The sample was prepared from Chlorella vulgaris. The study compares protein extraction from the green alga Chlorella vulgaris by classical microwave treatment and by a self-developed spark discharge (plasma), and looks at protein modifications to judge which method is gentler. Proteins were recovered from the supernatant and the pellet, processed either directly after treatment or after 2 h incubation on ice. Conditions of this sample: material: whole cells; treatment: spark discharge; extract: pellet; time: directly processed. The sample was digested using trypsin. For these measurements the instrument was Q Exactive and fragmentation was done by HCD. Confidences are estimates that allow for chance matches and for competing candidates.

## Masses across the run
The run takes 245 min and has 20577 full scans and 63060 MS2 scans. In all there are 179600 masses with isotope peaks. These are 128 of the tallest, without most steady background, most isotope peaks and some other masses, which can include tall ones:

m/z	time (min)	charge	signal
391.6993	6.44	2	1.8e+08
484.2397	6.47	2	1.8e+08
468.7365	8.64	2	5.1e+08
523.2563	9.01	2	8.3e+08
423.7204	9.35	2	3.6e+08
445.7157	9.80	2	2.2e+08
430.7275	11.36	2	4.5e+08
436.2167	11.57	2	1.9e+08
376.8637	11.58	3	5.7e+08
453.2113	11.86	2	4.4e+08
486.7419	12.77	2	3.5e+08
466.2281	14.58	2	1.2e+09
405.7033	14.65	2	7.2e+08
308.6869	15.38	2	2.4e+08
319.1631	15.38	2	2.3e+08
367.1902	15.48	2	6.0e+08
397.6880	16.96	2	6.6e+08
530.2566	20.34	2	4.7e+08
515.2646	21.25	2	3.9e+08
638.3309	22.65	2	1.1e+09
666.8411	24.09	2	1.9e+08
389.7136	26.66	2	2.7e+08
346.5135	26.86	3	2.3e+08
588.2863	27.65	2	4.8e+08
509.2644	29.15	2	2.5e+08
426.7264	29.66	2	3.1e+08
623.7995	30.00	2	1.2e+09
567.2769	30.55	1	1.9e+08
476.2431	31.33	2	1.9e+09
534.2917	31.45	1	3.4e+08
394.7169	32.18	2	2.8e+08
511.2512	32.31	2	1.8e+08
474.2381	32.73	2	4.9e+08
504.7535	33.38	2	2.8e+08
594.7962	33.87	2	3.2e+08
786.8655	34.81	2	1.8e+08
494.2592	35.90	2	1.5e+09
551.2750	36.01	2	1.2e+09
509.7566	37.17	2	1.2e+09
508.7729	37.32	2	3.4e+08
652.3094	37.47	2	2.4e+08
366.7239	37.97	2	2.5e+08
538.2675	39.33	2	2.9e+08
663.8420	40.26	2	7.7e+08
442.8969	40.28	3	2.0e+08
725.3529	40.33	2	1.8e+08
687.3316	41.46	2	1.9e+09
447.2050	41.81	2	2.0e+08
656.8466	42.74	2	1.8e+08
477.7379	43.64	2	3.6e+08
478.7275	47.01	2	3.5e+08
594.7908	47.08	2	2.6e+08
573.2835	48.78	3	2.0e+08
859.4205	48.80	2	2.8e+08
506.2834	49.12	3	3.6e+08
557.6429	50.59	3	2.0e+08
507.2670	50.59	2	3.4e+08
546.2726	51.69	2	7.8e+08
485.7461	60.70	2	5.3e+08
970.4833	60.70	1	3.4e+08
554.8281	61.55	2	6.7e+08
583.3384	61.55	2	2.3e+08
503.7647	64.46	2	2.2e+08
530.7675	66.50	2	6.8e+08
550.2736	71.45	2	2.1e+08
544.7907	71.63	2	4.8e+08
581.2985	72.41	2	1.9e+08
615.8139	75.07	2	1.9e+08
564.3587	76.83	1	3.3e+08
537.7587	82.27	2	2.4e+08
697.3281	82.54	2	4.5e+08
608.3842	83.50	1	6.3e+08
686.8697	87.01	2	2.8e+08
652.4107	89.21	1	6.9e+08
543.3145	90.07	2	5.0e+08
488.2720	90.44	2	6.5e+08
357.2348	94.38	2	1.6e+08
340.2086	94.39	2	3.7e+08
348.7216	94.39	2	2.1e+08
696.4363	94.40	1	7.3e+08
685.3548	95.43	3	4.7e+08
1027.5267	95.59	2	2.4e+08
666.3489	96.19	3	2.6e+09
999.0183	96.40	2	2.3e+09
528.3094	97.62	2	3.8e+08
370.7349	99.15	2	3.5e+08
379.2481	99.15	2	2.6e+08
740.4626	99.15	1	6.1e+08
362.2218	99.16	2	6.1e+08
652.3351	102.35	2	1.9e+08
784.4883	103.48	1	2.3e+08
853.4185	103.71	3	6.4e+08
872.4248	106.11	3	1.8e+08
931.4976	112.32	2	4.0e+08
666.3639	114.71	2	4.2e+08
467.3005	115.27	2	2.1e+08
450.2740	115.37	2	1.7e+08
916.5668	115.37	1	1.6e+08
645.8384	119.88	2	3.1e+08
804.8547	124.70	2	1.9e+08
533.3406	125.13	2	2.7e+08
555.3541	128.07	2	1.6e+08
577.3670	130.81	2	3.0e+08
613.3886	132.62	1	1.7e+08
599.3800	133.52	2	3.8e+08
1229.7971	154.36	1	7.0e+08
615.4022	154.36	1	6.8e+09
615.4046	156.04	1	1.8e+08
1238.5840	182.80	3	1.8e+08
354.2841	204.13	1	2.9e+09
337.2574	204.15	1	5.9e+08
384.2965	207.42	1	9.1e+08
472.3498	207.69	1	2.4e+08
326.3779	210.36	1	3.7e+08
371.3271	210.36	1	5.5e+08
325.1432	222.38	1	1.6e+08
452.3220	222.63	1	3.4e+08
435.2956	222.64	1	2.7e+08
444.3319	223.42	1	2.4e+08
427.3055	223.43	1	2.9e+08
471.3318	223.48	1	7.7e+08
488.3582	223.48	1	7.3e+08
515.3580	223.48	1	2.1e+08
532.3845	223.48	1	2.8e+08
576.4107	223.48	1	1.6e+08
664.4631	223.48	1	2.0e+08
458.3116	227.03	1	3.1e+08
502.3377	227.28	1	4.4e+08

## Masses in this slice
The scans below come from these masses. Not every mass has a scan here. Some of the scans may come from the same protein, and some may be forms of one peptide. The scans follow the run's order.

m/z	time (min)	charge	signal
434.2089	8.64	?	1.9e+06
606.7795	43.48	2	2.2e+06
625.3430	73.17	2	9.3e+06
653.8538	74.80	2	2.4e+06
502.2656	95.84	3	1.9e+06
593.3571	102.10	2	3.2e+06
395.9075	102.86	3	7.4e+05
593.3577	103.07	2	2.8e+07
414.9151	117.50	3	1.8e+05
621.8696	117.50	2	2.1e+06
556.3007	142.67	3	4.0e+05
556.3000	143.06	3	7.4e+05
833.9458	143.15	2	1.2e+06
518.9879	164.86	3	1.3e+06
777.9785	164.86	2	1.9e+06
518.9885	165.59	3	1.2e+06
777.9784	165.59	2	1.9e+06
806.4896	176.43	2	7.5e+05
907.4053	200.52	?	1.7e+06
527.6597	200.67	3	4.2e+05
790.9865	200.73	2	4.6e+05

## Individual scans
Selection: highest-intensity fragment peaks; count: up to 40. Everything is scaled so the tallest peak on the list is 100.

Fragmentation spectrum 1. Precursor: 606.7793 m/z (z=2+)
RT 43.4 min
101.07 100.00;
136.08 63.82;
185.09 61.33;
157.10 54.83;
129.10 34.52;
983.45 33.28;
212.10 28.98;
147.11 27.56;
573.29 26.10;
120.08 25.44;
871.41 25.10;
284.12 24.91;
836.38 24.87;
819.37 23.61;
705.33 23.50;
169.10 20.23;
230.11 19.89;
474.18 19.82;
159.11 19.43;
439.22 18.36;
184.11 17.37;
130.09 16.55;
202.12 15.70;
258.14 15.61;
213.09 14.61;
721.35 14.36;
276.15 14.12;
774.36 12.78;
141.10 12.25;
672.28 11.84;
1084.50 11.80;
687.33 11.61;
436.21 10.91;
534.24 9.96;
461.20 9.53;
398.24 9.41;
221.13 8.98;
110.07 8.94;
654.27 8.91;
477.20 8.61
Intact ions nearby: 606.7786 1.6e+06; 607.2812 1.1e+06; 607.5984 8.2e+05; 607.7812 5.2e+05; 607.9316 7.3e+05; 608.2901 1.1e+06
Ion assignments: {"y1": 147.11, "y2": 276.15, "y3": 439.22, "y6": 721.35, "y7": 836.38, "y8": 983.45, "y9": 1084.50, "b2": 230.11, "y1-H2O": 129.10, "y1-NH3": 130.09, "y2-H2O": 258.14, "y9-NH3(2+)": 534.24, "b2-H2O": 212.10, "a1": 101.07, "a2": 202.12, "PA-CO internal": 141.10, "PA internal": 169.10, "PAYE internal": 461.20, "imm. F": 120.08, "imm. Y": 136.08}
Peptide: (+57.02)-ATFDNPAYEK (85%)
From: Sedoheptulose-1,7-bisphosphatase, chloroplastic (D9Q98_005810, A0A9D4Z0Y1)

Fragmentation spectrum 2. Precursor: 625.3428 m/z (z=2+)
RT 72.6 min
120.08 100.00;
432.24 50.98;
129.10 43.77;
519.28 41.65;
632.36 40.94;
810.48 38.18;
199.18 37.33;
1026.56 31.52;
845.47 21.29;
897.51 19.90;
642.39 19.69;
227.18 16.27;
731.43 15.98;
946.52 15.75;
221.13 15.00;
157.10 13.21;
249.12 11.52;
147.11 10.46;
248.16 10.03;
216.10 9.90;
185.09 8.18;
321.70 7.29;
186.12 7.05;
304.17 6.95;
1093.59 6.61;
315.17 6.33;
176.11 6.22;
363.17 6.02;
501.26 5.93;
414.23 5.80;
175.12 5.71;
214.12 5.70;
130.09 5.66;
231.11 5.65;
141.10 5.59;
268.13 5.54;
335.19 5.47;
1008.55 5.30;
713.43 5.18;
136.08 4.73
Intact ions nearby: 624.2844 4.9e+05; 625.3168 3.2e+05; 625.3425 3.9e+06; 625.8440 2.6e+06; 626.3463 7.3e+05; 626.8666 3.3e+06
Ion assignments: {"y1": 147.11, "y2": 248.16, "y3": 335.19, "y4": 432.24, "y5": 519.28, "y6": 632.36, "y7": 731.43, "y8": 845.47, "y9": 946.52, "y10": 1093.59, "b2": 157.10, "b3": 304.17, "y1-NH3": 130.09, "y4-H2O": 414.23, "y5-H2O": 501.26, "a2": 129.10, "SP internal": 185.09, "NV-CO internal": 186.12, "NV internal": 214.12, "TN internal": 216.10, "FT-CO internal": 221.13, "FT-H2O internal": 231.11, "FT internal": 249.12, "TNV internal": 315.17, "FTN internal": 363.17, "imm. F": 120.08}
Peptide: GVFTNVISPSTK (99%)
From: Sedoheptulose-1,7-bisphosphatase, chloroplastic (D9Q98_005810, A0A9D4Z0Y1)

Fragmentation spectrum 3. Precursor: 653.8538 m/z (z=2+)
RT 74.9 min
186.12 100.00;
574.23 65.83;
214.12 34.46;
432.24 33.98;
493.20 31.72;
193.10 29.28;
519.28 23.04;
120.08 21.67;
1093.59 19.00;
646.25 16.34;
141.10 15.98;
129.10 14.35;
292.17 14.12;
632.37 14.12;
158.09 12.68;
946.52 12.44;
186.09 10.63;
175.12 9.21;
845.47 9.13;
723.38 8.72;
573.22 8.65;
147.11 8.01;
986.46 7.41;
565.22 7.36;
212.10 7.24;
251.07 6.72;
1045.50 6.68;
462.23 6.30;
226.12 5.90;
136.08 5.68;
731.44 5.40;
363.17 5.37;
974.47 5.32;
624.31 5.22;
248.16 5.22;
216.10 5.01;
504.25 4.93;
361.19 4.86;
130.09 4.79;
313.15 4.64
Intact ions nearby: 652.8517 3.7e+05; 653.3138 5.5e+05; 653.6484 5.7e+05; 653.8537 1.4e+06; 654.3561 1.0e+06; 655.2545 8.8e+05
Relative to scan 2, this peptide measures about 57.02 Da heavier. Shared peaks include that scan's y2, y4, y5, y6, y7, y8, y9 and y10. Moved by the same mass: that scan's b2 to 214.12, b3 to 361.19.
Ion assignments: {"y1": 147.11, "y2": 248.16, "y4": 432.24, "y5": 519.28, "y6": 632.37, "y7": 731.44, "y8": 845.47, "y9": 946.52, "y10": 1093.59, "b2": 214.12, "b3": 361.19, "b4": 462.23, "y1-H2O": 129.10, "y1-NH3": 130.09, "a2": 186.12, "TN internal": 216.10, "FTN internal": 363.17, "imm. F": 120.08}
Peptide: (+57.02)-GVFTNVISPSTK (70%)
From: Sedoheptulose-1,7-bisphosphatase, chloroplastic (D9Q98_005810, A0A9D4Z0Y1), if the peptide is right

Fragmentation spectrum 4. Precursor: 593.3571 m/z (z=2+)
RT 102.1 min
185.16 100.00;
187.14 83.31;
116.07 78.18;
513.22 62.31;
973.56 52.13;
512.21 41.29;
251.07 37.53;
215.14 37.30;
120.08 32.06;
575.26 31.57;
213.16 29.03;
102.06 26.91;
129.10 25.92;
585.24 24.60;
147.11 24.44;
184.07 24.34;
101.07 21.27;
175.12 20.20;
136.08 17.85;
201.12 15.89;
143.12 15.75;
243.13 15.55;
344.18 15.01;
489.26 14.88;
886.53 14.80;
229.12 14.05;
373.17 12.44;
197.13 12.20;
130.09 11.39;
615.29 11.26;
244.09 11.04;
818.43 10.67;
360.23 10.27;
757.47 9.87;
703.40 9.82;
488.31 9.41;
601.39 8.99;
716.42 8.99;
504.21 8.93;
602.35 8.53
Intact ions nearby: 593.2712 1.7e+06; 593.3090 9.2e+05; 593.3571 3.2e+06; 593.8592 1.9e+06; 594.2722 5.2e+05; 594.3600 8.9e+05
Ion assignments: {"y1": 147.11, "y4": 488.31, "y5": 601.39, "y6": 716.42, "y9": 973.56, "b2": 213.16, "y1-H2O": 129.10, "y1-NH3": 130.09, "a2": 185.16, "SGLD internal": 373.17, "imm. E": 102.06}
Peptide: LVSGLDIEVLK (99%)
From: Sedoheptulose-1,7-bisphosphatase, chloroplastic (D9Q98_005810, A0A9D4Z0Y1)

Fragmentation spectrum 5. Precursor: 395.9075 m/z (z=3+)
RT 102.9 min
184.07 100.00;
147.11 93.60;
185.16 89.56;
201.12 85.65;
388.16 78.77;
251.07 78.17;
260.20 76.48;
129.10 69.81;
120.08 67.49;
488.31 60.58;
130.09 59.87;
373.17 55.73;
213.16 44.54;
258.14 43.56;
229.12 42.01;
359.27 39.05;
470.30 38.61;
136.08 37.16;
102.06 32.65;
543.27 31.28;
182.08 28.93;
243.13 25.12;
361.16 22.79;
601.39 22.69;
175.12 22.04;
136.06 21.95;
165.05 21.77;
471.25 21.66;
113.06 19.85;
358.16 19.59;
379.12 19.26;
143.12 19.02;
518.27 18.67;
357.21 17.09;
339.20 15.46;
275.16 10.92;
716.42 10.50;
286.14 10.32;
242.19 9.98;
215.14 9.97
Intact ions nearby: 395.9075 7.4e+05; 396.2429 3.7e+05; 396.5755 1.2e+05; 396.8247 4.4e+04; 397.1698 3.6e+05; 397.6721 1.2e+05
Same neutral mass as scan 4, at another charge. The peaks in common include scan 4's b2, y1, y4, y5 and y6.
Ion assignments: {"y1": 147.11, "y2": 260.20, "y3": 359.27, "y4": 488.31, "y5": 601.39, "y6": 716.42, "b2": 213.16, "b4": 357.21, "b5": 470.30, "y1-H2O": 129.10, "y1-NH3": 130.09, "y2-H2O": 242.19, "b4-H2O": 339.20, "a2": 185.16, "SGL internal": 258.14, "GLD internal": 286.14, "DIE internal": 358.16, "SGLD internal": 373.17, "LDIE internal": 471.25, "imm. E": 102.06}
Peptide: LVSGLDIEVLK (99%)
From: Sedoheptulose-1,7-bisphosphatase, chloroplastic (D9Q98_005810, A0A9D4Z0Y1)

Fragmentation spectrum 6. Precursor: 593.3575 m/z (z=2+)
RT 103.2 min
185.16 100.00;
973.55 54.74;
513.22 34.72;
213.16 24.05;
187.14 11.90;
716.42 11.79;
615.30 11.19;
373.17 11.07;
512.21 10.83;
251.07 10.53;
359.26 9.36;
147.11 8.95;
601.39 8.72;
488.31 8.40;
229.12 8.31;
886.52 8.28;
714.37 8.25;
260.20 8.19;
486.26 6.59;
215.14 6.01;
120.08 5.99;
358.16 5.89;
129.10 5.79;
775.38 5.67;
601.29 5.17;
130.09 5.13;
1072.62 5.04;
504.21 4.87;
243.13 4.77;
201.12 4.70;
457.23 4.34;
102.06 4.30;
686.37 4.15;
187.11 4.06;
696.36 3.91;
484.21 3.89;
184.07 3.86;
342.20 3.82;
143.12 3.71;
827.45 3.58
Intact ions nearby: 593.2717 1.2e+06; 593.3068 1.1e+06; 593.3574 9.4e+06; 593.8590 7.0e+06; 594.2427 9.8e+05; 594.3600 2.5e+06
The same neutral mass as scan 5, at another charge and at about the same time. The peaks in common include that scan's b2, y1, y2, y3, y4, y5 and y6.
Ion assignments: {"y1": 147.11, "y2": 260.20, "y3": 359.26, "y4": 488.31, "y5": 601.39, "y6": 716.42, "y8": 886.52, "y9": 973.55, "y10": 1072.62, "b2": 213.16, "b8": 827.45, "y1-H2O": 129.10, "y1-NH3": 130.09, "a2": 185.16, "VS internal": 187.11, "LD-CO internal": 201.12, "IE-CO internal": 215.14, "LD internal": 229.12, "IE internal": 243.13, "LDI internal": 342.20, "DIE internal": 358.16, "SGLD internal": 373.17, "imm. E": 102.06}
Peptide: LVSGLDIEVLK (99%)
From: Sedoheptulose-1,7-bisphosphatase, chloroplastic (D9Q98_005810, A0A9D4Z0Y1)

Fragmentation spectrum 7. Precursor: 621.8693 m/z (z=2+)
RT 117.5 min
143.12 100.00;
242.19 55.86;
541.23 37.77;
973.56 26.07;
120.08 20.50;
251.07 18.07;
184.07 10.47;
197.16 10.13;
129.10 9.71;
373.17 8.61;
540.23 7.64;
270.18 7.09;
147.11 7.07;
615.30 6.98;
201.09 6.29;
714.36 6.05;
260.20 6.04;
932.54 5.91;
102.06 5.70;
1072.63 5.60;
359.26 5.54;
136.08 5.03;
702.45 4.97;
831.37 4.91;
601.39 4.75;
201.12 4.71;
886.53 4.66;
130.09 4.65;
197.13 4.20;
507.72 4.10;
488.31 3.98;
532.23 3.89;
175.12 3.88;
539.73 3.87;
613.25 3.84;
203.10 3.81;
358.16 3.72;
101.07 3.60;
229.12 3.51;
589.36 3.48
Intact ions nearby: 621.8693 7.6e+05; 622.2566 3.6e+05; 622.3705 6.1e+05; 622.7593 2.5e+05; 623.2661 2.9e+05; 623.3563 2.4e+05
Against scan 5, the neutral mass is about 57.02 Da heavier. Shared peaks include that scan's y1, y2, y3, y4 and y5. Moved by the same mass: scan 5's b2 to 270.18.
Ion assignments: {"y1": 147.11, "y2": 260.20, "y3": 359.26, "y4": 488.31, "y5": 601.39, "y8": 886.53, "y9": 973.56, "y10": 1072.63, "b2": 270.18, "y1-H2O": 129.10, "y1-NH3": 130.09, "a1": 143.12, "a2": 242.19, "LD-CO internal": 201.12, "LD internal": 229.12, "DIE internal": 358.16, "SGLD internal": 373.17, "imm. E": 102.06}
Peptide: (+57.02)-LVSGLDIEVLK (90%)
From: Sedoheptulose-1,7-bisphosphatase, chloroplastic (D9Q98_005810, A0A9D4Z0Y1)

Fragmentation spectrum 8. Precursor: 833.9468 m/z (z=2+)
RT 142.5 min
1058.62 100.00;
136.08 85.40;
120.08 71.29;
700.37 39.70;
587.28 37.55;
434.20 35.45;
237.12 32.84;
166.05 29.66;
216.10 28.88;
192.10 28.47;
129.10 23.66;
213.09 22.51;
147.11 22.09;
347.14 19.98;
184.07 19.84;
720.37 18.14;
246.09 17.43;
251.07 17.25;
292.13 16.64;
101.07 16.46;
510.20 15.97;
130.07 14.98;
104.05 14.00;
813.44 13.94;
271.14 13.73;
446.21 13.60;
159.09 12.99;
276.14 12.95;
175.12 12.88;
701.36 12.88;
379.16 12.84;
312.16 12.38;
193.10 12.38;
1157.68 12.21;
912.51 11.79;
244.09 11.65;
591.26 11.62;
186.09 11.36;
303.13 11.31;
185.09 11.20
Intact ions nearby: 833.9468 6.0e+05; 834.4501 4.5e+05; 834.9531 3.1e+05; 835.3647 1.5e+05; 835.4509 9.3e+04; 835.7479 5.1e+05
Ion assignments: {"y1": 147.11, "y9": 1058.62, "y10": 1157.68, "b4": 379.16, "b5": 510.20, "y1-H2O": 129.10, "b6-H2O": 591.26, "a2": 237.12, "PD-CO internal": 185.09, "PD internal": 213.09, "TGG internal": 216.10, "GGM internal": 246.09, "FQ internal": 276.14, "VPD internal": 312.16, "TGGM internal": 347.14, "PDVFQ internal": 587.28, "PDVFQI internal": 700.37, "imm. Q": 101.07, "imm. M": 104.05, "imm. F": 120.08, "imm. Y": 136.08}
Peptide: YTGGMVPDVFQIIVK (90%)
From: Sedoheptulose-1,7-bisphosphatase, chloroplastic (D9Q98_005810, A0A9D4Z0Y1)

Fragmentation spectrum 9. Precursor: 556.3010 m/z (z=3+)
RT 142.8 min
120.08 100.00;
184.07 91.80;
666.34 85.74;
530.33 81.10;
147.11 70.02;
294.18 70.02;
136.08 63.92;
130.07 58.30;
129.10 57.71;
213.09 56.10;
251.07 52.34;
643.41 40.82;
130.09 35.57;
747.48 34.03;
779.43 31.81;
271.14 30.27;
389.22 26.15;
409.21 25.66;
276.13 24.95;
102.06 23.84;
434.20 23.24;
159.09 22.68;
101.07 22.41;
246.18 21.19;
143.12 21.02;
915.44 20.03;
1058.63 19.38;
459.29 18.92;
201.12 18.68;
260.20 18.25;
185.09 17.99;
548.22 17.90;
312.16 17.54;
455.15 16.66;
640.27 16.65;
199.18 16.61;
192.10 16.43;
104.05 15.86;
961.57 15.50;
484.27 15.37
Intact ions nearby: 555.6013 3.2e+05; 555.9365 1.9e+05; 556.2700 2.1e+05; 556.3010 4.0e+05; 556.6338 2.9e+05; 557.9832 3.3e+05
Ion assignments: {"y1": 147.11, "y2": 246.18, "y6": 747.48, "y8": 961.57, "y9": 1058.63, "y1-H2O": 129.10, "y1-NH3": 130.09, "FQI internal": 389.22, "imm. Q": 101.07, "imm. M": 104.05, "imm. F": 120.08, "imm. Y": 136.08}
Peptide: YTGGMVPDVFQIIVK (90%)
From: Sedoheptulose-1,7-bisphosphatase, chloroplastic (D9Q98_005810, A0A9D4Z0Y1)

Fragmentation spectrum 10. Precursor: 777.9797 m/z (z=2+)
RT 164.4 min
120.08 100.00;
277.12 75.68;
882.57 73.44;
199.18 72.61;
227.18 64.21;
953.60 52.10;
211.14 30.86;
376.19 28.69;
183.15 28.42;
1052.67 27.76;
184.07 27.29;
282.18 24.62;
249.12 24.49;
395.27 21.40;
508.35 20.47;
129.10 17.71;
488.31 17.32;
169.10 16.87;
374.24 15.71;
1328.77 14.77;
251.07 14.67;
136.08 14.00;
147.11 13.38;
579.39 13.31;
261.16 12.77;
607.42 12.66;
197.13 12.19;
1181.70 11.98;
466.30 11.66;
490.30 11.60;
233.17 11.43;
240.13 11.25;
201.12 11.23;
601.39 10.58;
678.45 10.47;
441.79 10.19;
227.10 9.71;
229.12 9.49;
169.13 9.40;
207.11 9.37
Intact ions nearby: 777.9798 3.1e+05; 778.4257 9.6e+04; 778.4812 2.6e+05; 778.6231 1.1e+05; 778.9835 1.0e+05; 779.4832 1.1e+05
Ion assignments: {"y1": 147.11, "y4": 488.31, "y5": 601.39, "y8": 882.57, "y8(2+)": 441.79, "y9": 953.60, "y10": 1052.67, "y12": 1328.77, "b2": 227.18, "b3": 374.24, "y1-H2O": 129.10, "a2": 199.18, "AP internal": 169.10, "PL-CO internal": 183.15, "EV-CO internal": 201.12, "PL internal": 211.14, "EV internal": 229.12, "LF-CO internal": 233.17, "FE-CO internal": 249.12, "LF internal": 261.16, "FE internal": 277.12, "APL internal": 282.18, "FEV internal": 376.19, "PLALL internal": 508.35, "PLALLV internal": 607.42, "imm. F": 120.08}
Peptide: LLFEVAPLALLVEK (99%)
From: Sedoheptulose-1,7-bisphosphatase, chloroplastic (D9Q98_005810, A0A9D4Z0Y1)

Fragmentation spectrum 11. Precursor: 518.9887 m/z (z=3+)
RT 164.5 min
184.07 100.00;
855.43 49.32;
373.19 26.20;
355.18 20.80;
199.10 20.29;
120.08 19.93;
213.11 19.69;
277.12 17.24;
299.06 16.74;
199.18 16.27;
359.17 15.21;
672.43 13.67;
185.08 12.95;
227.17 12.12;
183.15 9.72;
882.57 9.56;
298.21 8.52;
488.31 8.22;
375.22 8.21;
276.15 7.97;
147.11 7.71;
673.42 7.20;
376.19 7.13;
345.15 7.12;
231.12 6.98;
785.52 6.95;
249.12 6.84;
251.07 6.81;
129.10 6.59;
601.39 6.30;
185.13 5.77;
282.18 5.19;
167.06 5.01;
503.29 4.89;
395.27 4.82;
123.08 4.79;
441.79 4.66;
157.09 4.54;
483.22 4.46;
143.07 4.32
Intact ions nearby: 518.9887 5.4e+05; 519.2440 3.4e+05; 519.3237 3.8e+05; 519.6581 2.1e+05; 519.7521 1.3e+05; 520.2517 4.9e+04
The same neutral mass as scan 10, at another charge and at about the same time. The peaks in common include that scan's b2, y1, y4, y5, y8 and y8(2+).
Ion assignments: {"y1": 147.11, "y2": 276.15, "y3": 375.22, "y4": 488.31, "y5": 601.39, "y6": 672.43, "y7": 785.52, "y8": 882.57, "y8(2+)": 441.79, "b2": 227.17, "b4": 503.29, "y1-H2O": 129.10, "a2": 199.18, "APL internal": 282.18, "LAL internal": 298.21, "FEV internal": 376.19, "PLAL internal": 395.27, "imm. F": 120.08}
Peptide: LLFEVAPLALLVEK (99%)
From: Sedoheptulose-1,7-bisphosphatase, chloroplastic (D9Q98_005810, A0A9D4Z0Y1)

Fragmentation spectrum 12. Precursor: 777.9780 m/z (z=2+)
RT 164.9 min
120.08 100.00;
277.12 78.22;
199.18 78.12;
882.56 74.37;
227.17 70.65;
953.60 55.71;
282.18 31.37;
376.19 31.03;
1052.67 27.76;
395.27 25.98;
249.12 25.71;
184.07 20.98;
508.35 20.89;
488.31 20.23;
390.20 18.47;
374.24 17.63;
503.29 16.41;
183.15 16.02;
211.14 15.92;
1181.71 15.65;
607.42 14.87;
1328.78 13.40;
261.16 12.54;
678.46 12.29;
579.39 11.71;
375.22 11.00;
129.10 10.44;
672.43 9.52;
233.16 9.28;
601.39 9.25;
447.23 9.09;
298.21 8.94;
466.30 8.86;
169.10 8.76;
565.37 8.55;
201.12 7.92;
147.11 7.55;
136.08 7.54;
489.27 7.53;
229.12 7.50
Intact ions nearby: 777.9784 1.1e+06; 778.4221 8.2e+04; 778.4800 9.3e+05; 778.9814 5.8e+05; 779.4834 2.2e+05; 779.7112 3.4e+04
The same neutral mass as scan 11, in a different charge state and at about the same time. Shared peaks include that scan's b2, b4, y1, y3, y4, y5, y6 and y8.
Ion assignments: {"y1": 147.11, "y3": 375.22, "y4": 488.31, "y5": 601.39, "y6": 672.43, "y8": 882.56, "y9": 953.60, "y10": 1052.67, "y11": 1181.71, "y12": 1328.78, "b2": 227.17, "b3": 374.24, "b4": 503.29, "y1-H2O": 129.10, "a2": 199.18, "AP internal": 169.10, "PL-CO internal": 183.15, "EV-CO internal": 201.12, "PL internal": 211.14, "EV internal": 229.12, "LF-CO internal": 233.16, "FE-CO internal": 249.12, "LF internal": 261.16, "FE internal": 277.12, "APL internal": 282.18, "LAL internal": 298.21, "FEV internal": 376.19, "LFE internal": 390.20, "PLAL internal": 395.27, "LFEV internal": 489.27, "PLALL internal": 508.35, "PLALLV internal": 607.42, "imm. F": 120.08}
Peptide: LLFEVAPLALLVEK (99%)
From: Sedoheptulose-1,7-bisphosphatase, chloroplastic (D9Q98_005810, A0A9D4Z0Y1)

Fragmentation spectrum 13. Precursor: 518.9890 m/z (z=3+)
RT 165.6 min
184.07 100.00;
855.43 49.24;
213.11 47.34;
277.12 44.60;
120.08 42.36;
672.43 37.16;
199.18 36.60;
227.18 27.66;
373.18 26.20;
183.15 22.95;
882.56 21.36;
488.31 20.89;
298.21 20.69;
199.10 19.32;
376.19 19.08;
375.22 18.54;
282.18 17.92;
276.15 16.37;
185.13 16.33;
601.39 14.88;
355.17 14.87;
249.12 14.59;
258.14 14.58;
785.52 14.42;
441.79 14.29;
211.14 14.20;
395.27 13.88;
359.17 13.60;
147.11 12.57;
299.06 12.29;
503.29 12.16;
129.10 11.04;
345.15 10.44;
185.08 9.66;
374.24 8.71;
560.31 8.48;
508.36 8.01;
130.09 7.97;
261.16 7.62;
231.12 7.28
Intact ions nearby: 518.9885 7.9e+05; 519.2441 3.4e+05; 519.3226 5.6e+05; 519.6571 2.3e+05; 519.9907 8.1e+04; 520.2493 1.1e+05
Same neutral mass as scan 10, in a different charge state. The peaks in common include that scan's b2, b3, y1, y4, y5, y8 and y8(2+).
Ion assignments: {"y1": 147.11, "y2": 276.15, "y3": 375.22, "y4": 488.31, "y5": 601.39, "y6": 672.43, "y7": 785.52, "y8": 882.56, "y8(2+)": 441.79, "b2": 227.18, "b3": 374.24, "b4": 503.29, "y1-H2O": 129.10, "y1-NH3": 130.09, "y2-H2O": 258.14, "a2": 199.18, "APL internal": 282.18, "LAL internal": 298.21, "FEV internal": 376.19, "PLAL internal": 395.27, "imm. F": 120.08}
Peptide: LLFEVAPLALLVEK (99%)
From: Sedoheptulose-1,7-bisphosphatase, chloroplastic (D9Q98_005810, A0A9D4Z0Y1)

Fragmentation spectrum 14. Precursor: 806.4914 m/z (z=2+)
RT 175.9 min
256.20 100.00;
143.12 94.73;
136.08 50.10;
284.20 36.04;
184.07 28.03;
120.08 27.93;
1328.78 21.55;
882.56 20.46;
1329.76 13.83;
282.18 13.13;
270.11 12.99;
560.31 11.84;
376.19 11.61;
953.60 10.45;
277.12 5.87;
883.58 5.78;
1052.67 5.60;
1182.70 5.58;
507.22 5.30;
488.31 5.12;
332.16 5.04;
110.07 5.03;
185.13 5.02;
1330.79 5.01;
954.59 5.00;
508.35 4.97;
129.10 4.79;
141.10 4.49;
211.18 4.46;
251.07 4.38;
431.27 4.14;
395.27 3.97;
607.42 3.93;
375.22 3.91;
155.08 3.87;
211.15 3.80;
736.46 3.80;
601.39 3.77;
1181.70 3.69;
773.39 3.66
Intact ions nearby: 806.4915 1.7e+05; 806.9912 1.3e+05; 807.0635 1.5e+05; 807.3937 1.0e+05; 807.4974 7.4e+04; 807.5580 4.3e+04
Compared with scan 13, the neutral mass is about 57.02 Da heavier. Shared peaks include that scan's y3, y4, y5 and y8. Shifted by that mass: scan 13's b2 to 284.20, b3 to 431.27, b4 to 560.31.
Ion assignments: {"y3": 375.22, "y4": 488.31, "y5": 601.39, "y8": 882.56, "y9": 953.60, "y10": 1052.67, "y12": 1328.78, "b2": 284.20, "b3": 431.27, "b4": 560.31, "y1-H2O": 129.10, "a1": 143.12, "a2": 256.20, "LA internal": 185.13, "FE internal": 277.12, "APL internal": 282.18, "FEV internal": 376.19, "PLAL internal": 395.27, "PLALLV internal": 607.42, "imm. F": 120.08}
Peptide: (+57.02)-LLFEVAPLALLVEK (70%)
From: Sedoheptulose-1,7-bisphosphatase, chloroplastic (D9Q98_005810, A0A9D4Z0Y1), if the peptide is right

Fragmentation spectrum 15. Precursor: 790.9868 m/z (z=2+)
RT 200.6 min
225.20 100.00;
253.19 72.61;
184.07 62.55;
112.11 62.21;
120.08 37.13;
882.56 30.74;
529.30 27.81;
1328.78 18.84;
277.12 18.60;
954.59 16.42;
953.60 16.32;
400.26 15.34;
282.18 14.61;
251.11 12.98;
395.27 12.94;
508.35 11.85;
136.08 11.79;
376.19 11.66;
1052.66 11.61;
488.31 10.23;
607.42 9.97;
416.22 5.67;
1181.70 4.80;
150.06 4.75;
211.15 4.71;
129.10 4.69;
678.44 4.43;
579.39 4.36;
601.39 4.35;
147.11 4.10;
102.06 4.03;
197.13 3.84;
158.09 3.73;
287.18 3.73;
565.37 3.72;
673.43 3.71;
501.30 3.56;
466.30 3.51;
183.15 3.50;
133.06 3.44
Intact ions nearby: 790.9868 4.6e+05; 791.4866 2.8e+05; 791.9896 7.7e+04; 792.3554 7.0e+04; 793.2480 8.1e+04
Compared with scan 13, the neutral mass is about 26.01 Da heavier. Shared peaks include that scan's y1, y4, y5 and y8. Shifted by that mass: that scan's b2 to 253.19, b3 to 400.26, b4 to 529.30.
Ion assignments: {"y1": 147.11, "y4": 488.31, "y5": 601.39, "y8": 882.56, "y9": 953.60, "y12": 1328.78, "b2": 253.19, "b3": 400.26, "b4": 529.30, "y1-H2O": 129.10, "a1": 112.11, "a2": 225.20, "a4": 501.30, "PL-CO internal": 183.15, "PL internal": 211.15, "FE internal": 277.12, "APL internal": 282.18, "FEV internal": 376.19, "PLAL internal": 395.27, "PLALL internal": 508.35, "PLALLV internal": 607.42, "imm. E": 102.06, "imm. F": 120.08}
Peptide: (+26.02)-LLFEVAPLALLVEK (85%)
From: Sedoheptulose-1,7-bisphosphatase, chloroplastic (D9Q98_005810, A0A9D4Z0Y1)

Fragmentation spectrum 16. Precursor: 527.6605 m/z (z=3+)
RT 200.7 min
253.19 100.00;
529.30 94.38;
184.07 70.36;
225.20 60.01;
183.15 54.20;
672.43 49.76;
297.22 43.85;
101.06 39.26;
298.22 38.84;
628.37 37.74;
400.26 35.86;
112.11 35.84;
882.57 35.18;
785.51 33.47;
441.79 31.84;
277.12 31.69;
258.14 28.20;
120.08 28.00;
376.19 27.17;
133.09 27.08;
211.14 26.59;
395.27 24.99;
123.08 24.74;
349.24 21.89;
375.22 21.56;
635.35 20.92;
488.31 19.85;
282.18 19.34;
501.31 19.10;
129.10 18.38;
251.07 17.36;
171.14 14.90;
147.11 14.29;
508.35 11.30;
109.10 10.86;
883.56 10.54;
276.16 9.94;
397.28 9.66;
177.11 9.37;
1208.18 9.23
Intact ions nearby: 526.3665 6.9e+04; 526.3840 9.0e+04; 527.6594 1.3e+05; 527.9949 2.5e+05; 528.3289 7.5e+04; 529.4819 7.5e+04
Same neutral mass as scan 15, at another charge and at about the same time. The peaks in common include scan 15's b2, b3, b4, y1, y4 and y8.
Ion assignments: {"y1": 147.11, "y2": 276.16, "y3": 375.22, "y4": 488.31, "y6": 672.43, "y7": 785.51, "y8": 882.57, "y8(2+)": 441.79, "b2": 253.19, "b3": 400.26, "b4": 529.30, "b5": 628.37, "y1-H2O": 129.10, "y2-H2O": 258.14, "a1": 112.11, "a2": 225.20, "a4": 501.31, "PL-CO internal": 183.15, "PL internal": 211.14, "FE internal": 277.12, "APL internal": 282.18, "FEV internal": 376.19, "PLAL internal": 395.27, "ALLV internal": 397.28, "PLALL internal": 508.35, "imm. F": 120.08}
Peptide: (+26.02)-LLFEVAPLALLVEK (90%)
From: Sedoheptulose-1,7-bisphosphatase, chloroplastic (D9Q98_005810, A0A9D4Z0Y1)

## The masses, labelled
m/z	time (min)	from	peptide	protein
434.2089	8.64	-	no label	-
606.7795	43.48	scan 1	(+57.02)-ATFDNPAYEK	Sedoheptulose-1,7-bisphosphatase, chloroplastic (A0A9D4Z0Y1)
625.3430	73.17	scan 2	GVFTNVISPSTK	Sedoheptulose-1,7-bisphosphatase, chloroplastic (A0A9D4Z0Y1)
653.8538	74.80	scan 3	(+57.02)-GVFTNVISPSTK (uncertain)	Sedoheptulose-1,7-bisphosphatase, chloroplastic (A0A9D4Z0Y1), if the peptide is right
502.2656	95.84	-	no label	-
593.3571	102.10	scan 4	LVSGLDIEVLK	Sedoheptulose-1,7-bisphosphatase, chloroplastic (A0A9D4Z0Y1)
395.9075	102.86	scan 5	LVSGLDIEVLK	Sedoheptulose-1,7-bisphosphatase, chloroplastic (A0A9D4Z0Y1)
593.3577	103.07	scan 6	LVSGLDIEVLK	Sedoheptulose-1,7-bisphosphatase, chloroplastic (A0A9D4Z0Y1)
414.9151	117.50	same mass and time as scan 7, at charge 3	(+57.02)-LVSGLDIEVLK	Sedoheptulose-1,7-bisphosphatase, chloroplastic (A0A9D4Z0Y1)
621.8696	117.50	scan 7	(+57.02)-LVSGLDIEVLK	Sedoheptulose-1,7-bisphosphatase, chloroplastic (A0A9D4Z0Y1)
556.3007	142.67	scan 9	YTGGMVPDVFQIIVK	Sedoheptulose-1,7-bisphosphatase, chloroplastic (A0A9D4Z0Y1)
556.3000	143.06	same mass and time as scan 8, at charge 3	YTGGMVPDVFQIIVK	Sedoheptulose-1,7-bisphosphatase, chloroplastic (A0A9D4Z0Y1)
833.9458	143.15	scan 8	YTGGMVPDVFQIIVK	Sedoheptulose-1,7-bisphosphatase, chloroplastic (A0A9D4Z0Y1)
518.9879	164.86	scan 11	LLFEVAPLALLVEK	Sedoheptulose-1,7-bisphosphatase, chloroplastic (A0A9D4Z0Y1)
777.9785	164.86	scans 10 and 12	LLFEVAPLALLVEK	Sedoheptulose-1,7-bisphosphatase, chloroplastic (A0A9D4Z0Y1)
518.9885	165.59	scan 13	LLFEVAPLALLVEK	Sedoheptulose-1,7-bisphosphatase, chloroplastic (A0A9D4Z0Y1)
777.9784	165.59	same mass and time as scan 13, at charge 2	LLFEVAPLALLVEK	Sedoheptulose-1,7-bisphosphatase, chloroplastic (A0A9D4Z0Y1)
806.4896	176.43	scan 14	(+57.02)-LLFEVAPLALLVEK (uncertain)	Sedoheptulose-1,7-bisphosphatase, chloroplastic (A0A9D4Z0Y1), if the peptide is right
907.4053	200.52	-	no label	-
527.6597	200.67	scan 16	(+26.02)-LLFEVAPLALLVEK	Sedoheptulose-1,7-bisphosphatase, chloroplastic (A0A9D4Z0Y1)
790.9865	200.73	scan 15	(+26.02)-LLFEVAPLALLVEK	Sedoheptulose-1,7-bisphosphatase, chloroplastic (A0A9D4Z0Y1)

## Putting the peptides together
- Scans 1, 2, 4, 5, 6, 7, 8, 9, 10, 11, 12, 13, 15 and 16: 5 peptides of Sedoheptulose-1,7-bisphosphatase, chloroplastic (D9Q98_005810, A0A9D4Z0Y1). These scans cover residues 260-269, 283-297, 300-311, 316-329 and 340-350 of its 386 residues. Scans 3 and 14 may belong here too.